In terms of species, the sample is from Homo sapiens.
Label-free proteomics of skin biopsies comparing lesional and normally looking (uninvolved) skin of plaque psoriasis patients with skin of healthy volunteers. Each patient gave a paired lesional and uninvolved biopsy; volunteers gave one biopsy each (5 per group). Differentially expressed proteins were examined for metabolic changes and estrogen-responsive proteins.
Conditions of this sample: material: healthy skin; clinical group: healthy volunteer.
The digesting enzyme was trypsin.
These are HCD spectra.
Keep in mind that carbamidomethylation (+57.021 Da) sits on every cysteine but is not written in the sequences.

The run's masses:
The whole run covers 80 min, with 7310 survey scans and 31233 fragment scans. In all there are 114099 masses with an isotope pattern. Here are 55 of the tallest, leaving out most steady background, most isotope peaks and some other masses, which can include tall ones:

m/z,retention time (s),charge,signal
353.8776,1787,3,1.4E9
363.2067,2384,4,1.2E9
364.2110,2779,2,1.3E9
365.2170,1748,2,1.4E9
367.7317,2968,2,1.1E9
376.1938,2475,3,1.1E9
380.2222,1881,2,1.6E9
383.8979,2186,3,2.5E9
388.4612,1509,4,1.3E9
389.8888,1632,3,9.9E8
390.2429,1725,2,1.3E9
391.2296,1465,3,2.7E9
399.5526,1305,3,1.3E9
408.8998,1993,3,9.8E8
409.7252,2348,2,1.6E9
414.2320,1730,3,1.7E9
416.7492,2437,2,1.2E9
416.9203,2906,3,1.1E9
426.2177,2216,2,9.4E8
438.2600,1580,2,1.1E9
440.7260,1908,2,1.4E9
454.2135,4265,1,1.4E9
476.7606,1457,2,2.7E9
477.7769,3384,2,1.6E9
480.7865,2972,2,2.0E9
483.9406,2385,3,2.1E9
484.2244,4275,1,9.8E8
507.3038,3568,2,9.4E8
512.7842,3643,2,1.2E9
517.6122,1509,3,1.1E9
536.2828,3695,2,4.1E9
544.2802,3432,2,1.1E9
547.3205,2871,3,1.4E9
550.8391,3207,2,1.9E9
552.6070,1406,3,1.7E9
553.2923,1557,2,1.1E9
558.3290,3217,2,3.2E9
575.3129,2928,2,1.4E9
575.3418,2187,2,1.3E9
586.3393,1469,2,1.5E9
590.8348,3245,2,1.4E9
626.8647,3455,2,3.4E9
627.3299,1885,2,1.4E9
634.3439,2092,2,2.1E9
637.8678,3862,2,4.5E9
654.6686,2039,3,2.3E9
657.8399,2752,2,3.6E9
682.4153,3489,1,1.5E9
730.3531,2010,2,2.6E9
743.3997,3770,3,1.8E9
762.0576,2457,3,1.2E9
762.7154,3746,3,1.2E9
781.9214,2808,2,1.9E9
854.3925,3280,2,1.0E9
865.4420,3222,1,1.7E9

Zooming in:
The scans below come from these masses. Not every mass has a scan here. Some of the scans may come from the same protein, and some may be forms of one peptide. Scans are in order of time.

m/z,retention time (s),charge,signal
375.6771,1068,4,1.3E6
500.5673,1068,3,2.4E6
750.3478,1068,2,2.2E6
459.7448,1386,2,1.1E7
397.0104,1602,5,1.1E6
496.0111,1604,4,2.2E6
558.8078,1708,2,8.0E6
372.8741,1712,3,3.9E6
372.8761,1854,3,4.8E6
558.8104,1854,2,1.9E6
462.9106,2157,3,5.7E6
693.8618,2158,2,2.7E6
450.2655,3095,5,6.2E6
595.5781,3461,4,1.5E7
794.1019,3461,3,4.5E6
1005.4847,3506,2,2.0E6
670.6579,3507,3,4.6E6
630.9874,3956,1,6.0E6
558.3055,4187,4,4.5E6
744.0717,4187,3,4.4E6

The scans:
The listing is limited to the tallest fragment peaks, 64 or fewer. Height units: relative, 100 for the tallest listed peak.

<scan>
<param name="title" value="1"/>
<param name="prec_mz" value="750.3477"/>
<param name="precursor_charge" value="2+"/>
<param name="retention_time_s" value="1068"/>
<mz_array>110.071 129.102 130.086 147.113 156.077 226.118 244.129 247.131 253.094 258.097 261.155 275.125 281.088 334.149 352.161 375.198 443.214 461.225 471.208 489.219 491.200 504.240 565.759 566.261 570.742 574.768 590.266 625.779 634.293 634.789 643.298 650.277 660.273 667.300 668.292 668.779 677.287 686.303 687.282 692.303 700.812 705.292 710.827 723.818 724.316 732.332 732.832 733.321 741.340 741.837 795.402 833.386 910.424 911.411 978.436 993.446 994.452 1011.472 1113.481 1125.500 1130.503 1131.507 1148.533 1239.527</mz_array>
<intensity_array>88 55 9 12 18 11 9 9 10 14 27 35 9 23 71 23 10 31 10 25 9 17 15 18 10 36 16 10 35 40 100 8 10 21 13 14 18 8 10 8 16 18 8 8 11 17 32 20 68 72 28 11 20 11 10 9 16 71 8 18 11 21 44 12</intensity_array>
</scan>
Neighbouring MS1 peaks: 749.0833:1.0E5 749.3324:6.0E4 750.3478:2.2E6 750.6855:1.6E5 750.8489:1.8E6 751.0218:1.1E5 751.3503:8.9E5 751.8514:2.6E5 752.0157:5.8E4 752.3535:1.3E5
Peak labels:
147.113: y1
261.155: y2
375.198: y3
504.240: y4
667.300: y5
795.402: y6
910.424: y7
1011.472: y8
1148.533: y9
574.768: y9²⁺
643.298: y10²⁺
700.812: y11²⁺
352.161: b3
489.219: b4
590.266: b5
705.292: b6
833.386: b7
1125.500: b9
1239.527: b10
677.287: b11²⁺
129.102: y1-H2O
130.086: y1-NH3
244.129: y2-NH3
650.277: y5-NH3
994.452: y8-NH3
1131.507: y9-NH3
565.759: y9-H2O²⁺
634.293: y10-H2O²⁺
634.789: y10-NH3²⁺
692.303: y11-NH3²⁺
334.149: b3-H2O
471.208: b4-H2O
687.282: b6-H2O
978.436: b8-H2O
668.292: b11-H2O²⁺
668.779: b11-NH3²⁺
461.225: a4
741.340: p-H2O²⁺
741.837: p-NH3²⁺
247.131: HH-CO internal
253.094: DH internal
275.125: HH internal
491.200: DHHT internal
110.071: H immonium
566.261: y9-H2O²⁺ iso1
Possible sequences:
- VDHHTDKYENNK [near certain]

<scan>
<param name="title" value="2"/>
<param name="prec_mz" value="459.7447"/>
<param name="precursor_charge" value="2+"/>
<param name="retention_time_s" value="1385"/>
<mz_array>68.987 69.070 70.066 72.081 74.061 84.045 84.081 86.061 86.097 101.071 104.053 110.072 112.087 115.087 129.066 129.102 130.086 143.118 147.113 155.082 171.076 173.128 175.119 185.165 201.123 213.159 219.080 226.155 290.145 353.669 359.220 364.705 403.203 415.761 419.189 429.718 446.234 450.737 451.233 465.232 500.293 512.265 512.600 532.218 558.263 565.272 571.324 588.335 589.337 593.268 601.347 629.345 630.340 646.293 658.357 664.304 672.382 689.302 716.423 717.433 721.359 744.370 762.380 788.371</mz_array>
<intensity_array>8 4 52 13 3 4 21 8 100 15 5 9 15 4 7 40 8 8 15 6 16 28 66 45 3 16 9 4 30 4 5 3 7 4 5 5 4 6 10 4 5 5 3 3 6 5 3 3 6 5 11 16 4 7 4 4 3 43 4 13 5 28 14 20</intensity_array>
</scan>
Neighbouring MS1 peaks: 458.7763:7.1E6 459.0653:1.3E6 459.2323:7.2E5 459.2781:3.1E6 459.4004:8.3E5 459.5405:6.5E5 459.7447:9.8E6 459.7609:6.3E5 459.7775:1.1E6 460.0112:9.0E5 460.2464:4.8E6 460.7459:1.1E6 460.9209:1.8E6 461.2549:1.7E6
Peak labels:
175.119: y1
290.145: y2
419.189: y3
353.669: y5²⁺
403.203: y6²⁺
213.159: b2
629.345: b5
744.370: b6
558.263: y4-NH3
689.302: y5-NH3
788.371: y6-NH3
185.165: a2
601.347: a5
450.737: p-H2O²⁺
451.233: p-NH3²⁺
532.218: MRED internal
72.081: V immonium
84.045: E-H2O immonium
86.097: L/I immonium
104.053: M immonium
112.087: R-NH3 immonium
Possible sequences:
- IVMREDR [very likely]

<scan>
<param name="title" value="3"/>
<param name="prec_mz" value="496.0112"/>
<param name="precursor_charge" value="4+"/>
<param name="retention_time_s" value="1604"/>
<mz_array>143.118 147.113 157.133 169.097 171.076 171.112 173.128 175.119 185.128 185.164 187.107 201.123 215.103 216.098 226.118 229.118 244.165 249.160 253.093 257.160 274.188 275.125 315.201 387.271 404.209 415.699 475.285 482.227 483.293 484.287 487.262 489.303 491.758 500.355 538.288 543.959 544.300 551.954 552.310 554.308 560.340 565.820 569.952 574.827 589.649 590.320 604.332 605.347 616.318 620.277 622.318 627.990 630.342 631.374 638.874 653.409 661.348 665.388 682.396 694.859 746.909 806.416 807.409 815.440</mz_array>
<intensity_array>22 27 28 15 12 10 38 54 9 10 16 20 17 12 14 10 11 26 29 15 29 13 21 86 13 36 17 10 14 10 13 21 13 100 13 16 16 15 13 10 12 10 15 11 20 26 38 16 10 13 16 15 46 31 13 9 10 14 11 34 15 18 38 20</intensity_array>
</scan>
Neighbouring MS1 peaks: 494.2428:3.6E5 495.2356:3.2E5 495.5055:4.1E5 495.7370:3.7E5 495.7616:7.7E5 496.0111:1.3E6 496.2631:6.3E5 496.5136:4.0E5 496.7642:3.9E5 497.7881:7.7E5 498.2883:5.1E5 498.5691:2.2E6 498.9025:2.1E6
Peak labels:
175.119: y1
274.188: y2
387.271: y3
500.355: y4
574.827: y9²⁺
638.874: y10²⁺
746.909: y12²⁺
815.440: y13²⁺
543.959: y13³⁺
589.649: y14³⁺
627.990: y15³⁺
215.103: b2
620.277: b10²⁺
569.952: b14³⁺
257.160: y2-NH3
484.287: y8-H2O²⁺
565.820: y9-H2O²⁺
187.107: a2
491.758: p-NH3⁴⁺
Possible sequences:
- VDHHTDKYENNKLIVR [near certain]

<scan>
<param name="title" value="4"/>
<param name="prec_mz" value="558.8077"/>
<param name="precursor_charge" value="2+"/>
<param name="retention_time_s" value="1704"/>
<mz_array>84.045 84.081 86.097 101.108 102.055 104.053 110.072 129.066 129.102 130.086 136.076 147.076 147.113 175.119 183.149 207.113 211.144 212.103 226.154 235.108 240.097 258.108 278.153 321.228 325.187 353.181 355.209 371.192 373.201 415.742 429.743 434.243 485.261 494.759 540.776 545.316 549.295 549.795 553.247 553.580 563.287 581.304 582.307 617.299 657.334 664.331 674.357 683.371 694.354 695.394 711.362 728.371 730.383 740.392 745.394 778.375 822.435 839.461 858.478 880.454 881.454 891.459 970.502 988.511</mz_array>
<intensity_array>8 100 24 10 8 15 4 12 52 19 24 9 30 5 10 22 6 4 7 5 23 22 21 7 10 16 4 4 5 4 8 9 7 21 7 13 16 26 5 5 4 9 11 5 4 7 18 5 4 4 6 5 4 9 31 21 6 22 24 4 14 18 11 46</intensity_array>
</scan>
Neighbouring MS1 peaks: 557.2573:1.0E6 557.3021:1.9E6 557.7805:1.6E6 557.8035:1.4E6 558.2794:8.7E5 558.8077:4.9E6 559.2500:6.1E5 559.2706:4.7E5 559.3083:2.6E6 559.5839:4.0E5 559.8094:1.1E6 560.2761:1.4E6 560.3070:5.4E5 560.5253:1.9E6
Peak labels:
147.113: y1
278.153: y2
434.243: y4
563.287: y5
664.331: y6
778.375: y7
891.459: y8
988.511: y9
494.759: y9²⁺
226.154: b2
683.371: b6
740.392: b7
839.461: b8
970.502: b9
129.102: y1-H2O
130.086: y1-NH3
321.228: b3-H2O
822.435: b8-NH3
101.108: a1
325.187: PLN internal
84.045: E-H2O immonium
84.081: K-NH3 immonium
86.097: L/I immonium
102.055: E immonium
104.053: M immonium
Possible sequences:
- KPLNTEGVMK [near certain]

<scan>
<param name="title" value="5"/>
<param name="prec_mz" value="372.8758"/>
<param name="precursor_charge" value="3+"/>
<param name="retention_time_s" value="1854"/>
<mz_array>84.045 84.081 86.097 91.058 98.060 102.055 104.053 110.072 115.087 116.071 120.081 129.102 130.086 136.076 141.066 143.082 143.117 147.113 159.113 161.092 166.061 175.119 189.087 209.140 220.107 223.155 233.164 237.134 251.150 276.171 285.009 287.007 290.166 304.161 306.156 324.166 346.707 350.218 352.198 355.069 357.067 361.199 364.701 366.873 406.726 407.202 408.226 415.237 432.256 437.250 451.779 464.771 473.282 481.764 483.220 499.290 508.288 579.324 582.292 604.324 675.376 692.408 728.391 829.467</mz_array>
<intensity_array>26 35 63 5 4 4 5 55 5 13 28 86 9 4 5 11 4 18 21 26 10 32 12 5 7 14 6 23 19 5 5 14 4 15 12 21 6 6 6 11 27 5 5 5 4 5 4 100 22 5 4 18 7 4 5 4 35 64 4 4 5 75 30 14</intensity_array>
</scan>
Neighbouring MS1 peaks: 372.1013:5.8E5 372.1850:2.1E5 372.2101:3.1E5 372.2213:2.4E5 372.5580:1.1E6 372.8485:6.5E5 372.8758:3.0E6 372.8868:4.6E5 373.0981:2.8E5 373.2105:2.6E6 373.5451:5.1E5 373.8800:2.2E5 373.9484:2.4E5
Peak labels:
175.119: y1
304.161: y2
432.256: y3
579.324: y4
290.166: y4²⁺
692.408: y5
346.707: y5²⁺
829.467: y6
415.237: y6²⁺
464.771: y7²⁺
508.288: y8²⁺
189.087: b2
675.376: y5-NH3
406.726: y6-NH3²⁺
407.202: b4-H2O
161.092: a2
366.873: p-H2O³⁺
209.140: VH-CO internal
223.155: HL-CO internal
237.134: VH internal
251.150: HL internal
276.171: FK internal
306.156: SVH-H2O internal
324.166: SVH internal
350.218: VHL internal
437.250: SVHL internal
84.045: E-H2O immonium
84.081: K-NH3 immonium
86.097: L/I immonium
102.055: E immonium
110.072: H immonium
120.081: F immonium
Possible sequences:
- TSVHLFKER [near certain]

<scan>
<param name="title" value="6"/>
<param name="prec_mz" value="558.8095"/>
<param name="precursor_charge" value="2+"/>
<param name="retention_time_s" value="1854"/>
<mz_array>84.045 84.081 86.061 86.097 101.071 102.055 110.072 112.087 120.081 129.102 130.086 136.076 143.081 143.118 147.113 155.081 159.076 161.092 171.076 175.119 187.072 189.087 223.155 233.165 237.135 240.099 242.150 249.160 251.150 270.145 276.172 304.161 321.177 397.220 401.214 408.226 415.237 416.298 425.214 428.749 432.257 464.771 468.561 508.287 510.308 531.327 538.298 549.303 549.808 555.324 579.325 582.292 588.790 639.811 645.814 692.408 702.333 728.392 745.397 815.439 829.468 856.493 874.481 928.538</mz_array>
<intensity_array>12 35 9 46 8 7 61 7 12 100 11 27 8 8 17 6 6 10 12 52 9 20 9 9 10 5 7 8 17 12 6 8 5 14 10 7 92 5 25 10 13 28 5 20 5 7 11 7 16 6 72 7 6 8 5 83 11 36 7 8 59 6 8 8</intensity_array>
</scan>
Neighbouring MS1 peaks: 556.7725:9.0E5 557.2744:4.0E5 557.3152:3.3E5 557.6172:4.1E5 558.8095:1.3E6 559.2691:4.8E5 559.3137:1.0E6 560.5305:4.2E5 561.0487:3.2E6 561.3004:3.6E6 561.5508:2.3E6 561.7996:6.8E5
The same neutral mass as scan 5, at another charge and at about the same time. Shared peaks include scan 5's y2, y3, y4, y5, y6, y6²⁺, y7²⁺ and y8²⁺.
Peak labels:
175.119: y1
304.161: y2
432.257: y3
579.325: y4
692.408: y5
829.468: y6
415.237: y6²⁺
928.538: y7
464.771: y7²⁺
508.287: y8²⁺
189.087: b2
425.214: b4
538.298: b5
171.076: b2-H2O
270.145: b3-H2O
161.092: a2
397.220: a4
549.808: p-H2O²⁺
223.155: HL-CO internal
237.135: VH internal
251.150: HL internal
276.172: FK internal
84.045: E-H2O immonium
84.081: K-NH3 immonium
86.097: L/I immonium
102.055: E immonium
110.072: H immonium
112.087: R-NH3 immonium
120.081: F immonium
Possible sequences:
- TSVHLFKER [near certain]

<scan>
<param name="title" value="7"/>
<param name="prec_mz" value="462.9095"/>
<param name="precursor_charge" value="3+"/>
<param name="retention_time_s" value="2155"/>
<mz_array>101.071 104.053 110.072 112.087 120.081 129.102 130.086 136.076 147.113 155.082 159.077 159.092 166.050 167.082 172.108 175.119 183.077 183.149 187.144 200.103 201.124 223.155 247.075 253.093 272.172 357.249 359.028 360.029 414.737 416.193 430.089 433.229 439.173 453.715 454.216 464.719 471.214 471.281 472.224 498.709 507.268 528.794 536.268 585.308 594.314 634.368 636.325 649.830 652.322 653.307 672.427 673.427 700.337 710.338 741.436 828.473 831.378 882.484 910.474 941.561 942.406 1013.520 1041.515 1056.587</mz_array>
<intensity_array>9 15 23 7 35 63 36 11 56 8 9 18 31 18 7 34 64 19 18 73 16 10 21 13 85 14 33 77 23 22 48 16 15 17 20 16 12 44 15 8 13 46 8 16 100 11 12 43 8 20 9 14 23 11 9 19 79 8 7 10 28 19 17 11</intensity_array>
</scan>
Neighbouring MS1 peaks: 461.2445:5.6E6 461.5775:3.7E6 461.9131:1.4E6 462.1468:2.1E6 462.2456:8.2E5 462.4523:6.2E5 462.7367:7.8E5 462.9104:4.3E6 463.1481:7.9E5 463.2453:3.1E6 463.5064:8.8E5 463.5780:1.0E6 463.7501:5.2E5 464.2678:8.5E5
Peak labels:
147.113: y1
357.249: y3
741.436: y7
828.473: y8
414.737: y8²⁺
941.561: y9
471.281: y9²⁺
1056.587: y10
528.794: y10²⁺
594.314: y11²⁺
200.103: b2
129.102: y1-H2O
130.086: y1-NH3
585.308: y11-H2O²⁺
649.830: y12-NH3²⁺
183.077: b2-NH3
172.108: a2
101.071: Q immonium
104.053: M immonium
112.087: R-NH3 immonium
Possible sequences:
- AQMDLSGRGNPIK [near certain]

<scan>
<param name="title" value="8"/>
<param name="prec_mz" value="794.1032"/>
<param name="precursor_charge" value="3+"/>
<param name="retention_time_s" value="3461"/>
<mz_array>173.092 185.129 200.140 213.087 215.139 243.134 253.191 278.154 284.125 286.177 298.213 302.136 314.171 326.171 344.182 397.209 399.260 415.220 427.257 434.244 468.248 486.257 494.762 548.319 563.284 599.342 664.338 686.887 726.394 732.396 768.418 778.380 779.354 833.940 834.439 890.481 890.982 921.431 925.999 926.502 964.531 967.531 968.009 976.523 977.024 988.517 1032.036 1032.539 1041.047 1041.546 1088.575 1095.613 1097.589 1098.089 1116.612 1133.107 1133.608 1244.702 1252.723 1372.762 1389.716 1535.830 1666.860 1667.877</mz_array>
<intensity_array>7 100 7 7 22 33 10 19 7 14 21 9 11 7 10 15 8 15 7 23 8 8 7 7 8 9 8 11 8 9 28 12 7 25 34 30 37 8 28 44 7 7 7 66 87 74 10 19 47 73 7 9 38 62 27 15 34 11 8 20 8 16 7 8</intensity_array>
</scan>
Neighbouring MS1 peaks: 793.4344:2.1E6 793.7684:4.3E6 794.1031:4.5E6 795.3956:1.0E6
Peak labels:
278.154: y2
434.244: y4
563.284: y5
664.338: y6
778.380: y7
988.517: y9
494.762: y9²⁺
1116.612: y10
1244.702: y11
1372.762: y13
686.887: y13²⁺
1535.830: y14
768.418: y14²⁺
1666.860: y15
833.940: y15²⁺
890.481: y16²⁺
925.999: y17²⁺
976.523: y18²⁺
1041.047: y19²⁺
1097.589: y20²⁺
1133.107: y21²⁺
185.129: b2
298.213: b3
427.257: b4
599.342: b6
968.009: y18-NH3²⁺
1032.036: y19-H2O²⁺
1032.539: y19-NH3²⁺
1088.575: y20-H2O²⁺
399.260: a4
173.092: TA internal
200.140: AK internal
215.139: LE-CO internal
243.134: LE internal
284.125: ETA-H2O internal
286.177: TAL internal
302.136: ETA internal
314.171: ALE internal
326.171: LET-H2O internal
344.182: LET internal
415.220: ALET internal
834.439: y15²⁺ iso1
890.982: y16²⁺ iso1
926.502: y17²⁺ iso1
977.024: y18²⁺ iso1
1041.546: y19²⁺ iso1
1098.089: y20²⁺ iso1
1133.608: y21²⁺ iso1
1667.877: y15 iso1
Possible sequences:
- LALETALMYGAKKPLNTEGVMK via the M+2 peak [near certain]

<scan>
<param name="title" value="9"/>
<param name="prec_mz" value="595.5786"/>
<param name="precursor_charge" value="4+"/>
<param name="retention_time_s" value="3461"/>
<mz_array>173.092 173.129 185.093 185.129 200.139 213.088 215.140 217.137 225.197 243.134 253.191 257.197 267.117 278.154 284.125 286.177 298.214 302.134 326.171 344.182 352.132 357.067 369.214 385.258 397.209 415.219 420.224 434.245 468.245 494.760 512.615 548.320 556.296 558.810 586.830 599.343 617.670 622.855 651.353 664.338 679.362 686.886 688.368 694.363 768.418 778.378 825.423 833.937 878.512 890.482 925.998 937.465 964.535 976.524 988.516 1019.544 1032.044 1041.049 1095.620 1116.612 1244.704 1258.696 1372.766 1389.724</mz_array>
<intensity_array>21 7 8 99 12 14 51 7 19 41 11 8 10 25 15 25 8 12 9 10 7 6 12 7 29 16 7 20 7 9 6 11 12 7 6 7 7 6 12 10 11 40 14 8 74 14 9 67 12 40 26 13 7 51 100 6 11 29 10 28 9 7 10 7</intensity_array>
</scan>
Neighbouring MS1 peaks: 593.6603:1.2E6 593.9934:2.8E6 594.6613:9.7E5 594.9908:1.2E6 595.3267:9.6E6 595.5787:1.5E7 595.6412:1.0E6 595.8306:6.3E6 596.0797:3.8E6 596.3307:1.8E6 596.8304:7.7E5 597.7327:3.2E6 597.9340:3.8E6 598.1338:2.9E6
Peak labels:
278.154: y2
434.245: y4
664.338: y6
778.378: y7
988.516: y9
494.760: y9²⁺
1116.612: y10
558.810: y10²⁺
1244.704: y11
622.855: y11²⁺
1372.766: y13
686.886: y13²⁺
768.418: y14²⁺
512.615: y14³⁺
833.937: y15²⁺
556.296: y15³⁺
890.482: y16²⁺
925.998: y17²⁺
617.670: y17³⁺
976.524: y18²⁺
651.353: y18³⁺
1041.049: y19²⁺
694.363: y19³⁺
185.129: b2
298.214: b3
599.343: b6
825.423: y15-NH3²⁺
1032.044: y19-H2O²⁺
173.092: TA internal
200.139: AK internal
215.140: LE-CO internal
243.134: LE internal
257.197: KK internal
284.125: ETA-H2O internal
286.177: TAL internal
302.134: ETA internal
326.171: LET-H2O internal
344.182: LET internal
352.132: MYG internal
385.258: GAKK internal
415.219: ALET internal
420.224: YGAK internal
Possible sequences:
- LALETALMYGAKKPLNTEGVMK via the M+1 peak [near certain]

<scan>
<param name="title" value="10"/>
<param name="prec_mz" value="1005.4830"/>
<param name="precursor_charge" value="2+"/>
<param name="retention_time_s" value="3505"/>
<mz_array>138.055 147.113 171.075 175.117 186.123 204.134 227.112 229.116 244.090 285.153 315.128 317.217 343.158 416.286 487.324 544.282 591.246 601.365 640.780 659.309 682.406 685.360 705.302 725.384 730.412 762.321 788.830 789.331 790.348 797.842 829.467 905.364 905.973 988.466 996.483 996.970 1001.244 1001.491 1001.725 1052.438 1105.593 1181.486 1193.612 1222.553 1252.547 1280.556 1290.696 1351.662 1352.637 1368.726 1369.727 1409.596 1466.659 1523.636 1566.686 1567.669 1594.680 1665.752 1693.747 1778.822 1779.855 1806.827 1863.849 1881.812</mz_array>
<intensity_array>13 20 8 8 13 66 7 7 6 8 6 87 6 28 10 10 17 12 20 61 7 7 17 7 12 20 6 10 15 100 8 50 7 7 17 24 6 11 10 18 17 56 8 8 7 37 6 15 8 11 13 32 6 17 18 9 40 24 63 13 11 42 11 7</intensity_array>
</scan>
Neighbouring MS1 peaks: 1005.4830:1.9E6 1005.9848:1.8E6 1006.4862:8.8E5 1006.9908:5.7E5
Peak labels:
147.113: y1
204.134: y2
317.217: y3
416.286: y4
487.324: y5
601.365: y6
730.412: y7
829.467: y8
1105.593: y10
1351.662: y12
544.282: b5
659.309: b6
790.348: b7
1052.438: b9
1181.486: b10
591.246: b10²⁺
1280.556: b11
640.780: b11²⁺
1409.596: b12
705.302: b12²⁺
1523.636: b13
762.321: b13²⁺
1594.680: b14
797.842: b14²⁺
1693.747: b15
1806.827: b16
1863.849: b17
186.123: y2-H2O
227.112: b2-NH3
788.830: b14-H2O²⁺
789.331: b14-NH3²⁺
1566.686: a14
1665.752: a15
1778.822: a16
996.483: p-H2O²⁺
996.970: p-NH3²⁺
229.116: EV internal
244.090: EN internal
285.153: NAV internal
315.128: ENA internal
343.158: VEN internal
Possible sequences:
- SRSNVDMDFEVENAVLGK [near certain]

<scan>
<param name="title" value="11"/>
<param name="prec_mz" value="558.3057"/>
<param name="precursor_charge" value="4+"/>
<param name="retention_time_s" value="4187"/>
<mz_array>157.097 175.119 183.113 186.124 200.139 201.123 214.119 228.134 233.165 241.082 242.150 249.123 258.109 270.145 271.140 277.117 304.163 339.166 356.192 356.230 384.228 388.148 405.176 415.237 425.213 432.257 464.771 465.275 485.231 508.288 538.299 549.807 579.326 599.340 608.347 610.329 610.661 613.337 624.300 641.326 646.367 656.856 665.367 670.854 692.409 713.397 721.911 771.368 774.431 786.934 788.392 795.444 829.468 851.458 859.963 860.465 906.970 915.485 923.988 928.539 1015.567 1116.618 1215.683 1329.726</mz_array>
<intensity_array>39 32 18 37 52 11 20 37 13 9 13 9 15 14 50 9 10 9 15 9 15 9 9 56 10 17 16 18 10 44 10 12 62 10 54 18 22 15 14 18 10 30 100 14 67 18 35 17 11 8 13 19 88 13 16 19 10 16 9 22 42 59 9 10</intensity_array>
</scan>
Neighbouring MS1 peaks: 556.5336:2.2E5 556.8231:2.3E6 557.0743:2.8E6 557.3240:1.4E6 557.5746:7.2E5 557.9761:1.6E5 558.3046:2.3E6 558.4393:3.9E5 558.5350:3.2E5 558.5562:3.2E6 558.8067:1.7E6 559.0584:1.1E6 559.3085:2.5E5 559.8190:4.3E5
Relative to scan 5, this peptide measures about 1113.59 Da heavier. The peaks in common include scan 5's y2, y3, y4, y5, y6, y6²⁺, y7²⁺ and y8²⁺.
Peak labels:
175.119: y1
304.163: y2
432.257: y3
579.326: y4
692.409: y5
829.468: y6
415.237: y6²⁺
928.539: y7
464.771: y7²⁺
1015.567: y8
508.288: y8²⁺
1116.618: y9
1215.683: y10
608.347: y10²⁺
1329.726: y11
665.367: y11²⁺
721.911: y12²⁺
795.444: y13²⁺
859.963: y14²⁺
923.988: y15²⁺
157.097: b2
271.140: b3
384.228: b4
641.326: b6
788.392: b7
549.807: y9-H2O²⁺
599.340: y10-H2O²⁺
656.856: y11-NH3²⁺
713.397: y12-NH3²⁺
786.934: y13-NH3²⁺
851.458: y14-NH3²⁺
915.485: y15-NH3²⁺
624.300: b6-NH3
771.368: b7-NH3
356.230: a4
183.113: VT-H2O internal
186.124: VN-CO internal
200.139: NL-CO internal
201.123: VT internal
214.119: VN internal
228.134: NL internal
242.150: LQ internal
249.123: EF-CO internal
258.109: QE internal
277.117: EF internal
356.192: NLQ internal
405.176: QEF internal
425.213: TSVH internal
465.275: y7²⁺ iso1
860.465: y14²⁺ iso1
Possible sequences:
- GVNLQEFLNVTSVHLFKER [near certain]

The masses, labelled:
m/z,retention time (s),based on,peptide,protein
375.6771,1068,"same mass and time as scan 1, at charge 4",VDHHTDKYENNK,F13A1
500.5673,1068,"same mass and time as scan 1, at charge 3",VDHHTDKYENNK,F13A1
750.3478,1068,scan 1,VDHHTDKYENNK,F13A1
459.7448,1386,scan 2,IVMREDR,F13A1
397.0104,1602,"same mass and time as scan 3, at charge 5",VDHHTDKYENNKLIVR,F13A1
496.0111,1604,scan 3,VDHHTDKYENNKLIVR,F13A1
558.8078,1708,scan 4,KPLNTEGVMK,F13A1
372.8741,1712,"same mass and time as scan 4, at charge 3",KPLNTEGVMK,F13A1
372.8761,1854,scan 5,TSVHLFKER,F13A1
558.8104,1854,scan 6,TSVHLFKER,F13A1
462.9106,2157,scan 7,AQMDLSGRGNPIK,F13A1
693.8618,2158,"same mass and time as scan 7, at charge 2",AQMDLSGRGNPIK,F13A1
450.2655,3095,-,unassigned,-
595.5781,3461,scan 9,LALETALMYGAKKPLNTEGVMK via the M+1 peak,F13A1
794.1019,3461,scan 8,LALETALMYGAKKPLNTEGVMK via the M+2 peak,F13A1
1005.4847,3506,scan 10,SRSNVDMDFEVENAVLGK,F13A1
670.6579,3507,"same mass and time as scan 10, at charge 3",SRSNVDMDFEVENAVLGK,F13A1
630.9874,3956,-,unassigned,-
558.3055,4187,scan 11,GVNLQEFLNVTSVHLFKER,F13A1
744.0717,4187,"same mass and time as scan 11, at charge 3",GVNLQEFLNVTSVHLFKER,F13A1

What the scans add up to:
- Scans 1, 2, 3, 4, 5, 6, 7, 8, 9, 10 and 11: 9 peptides of Coagulation factor XIII A chain (F13A1, P00488). These scans cover residues 39-57, 63-78, 135-141, 246-258 and 493-532 of its 732 residues.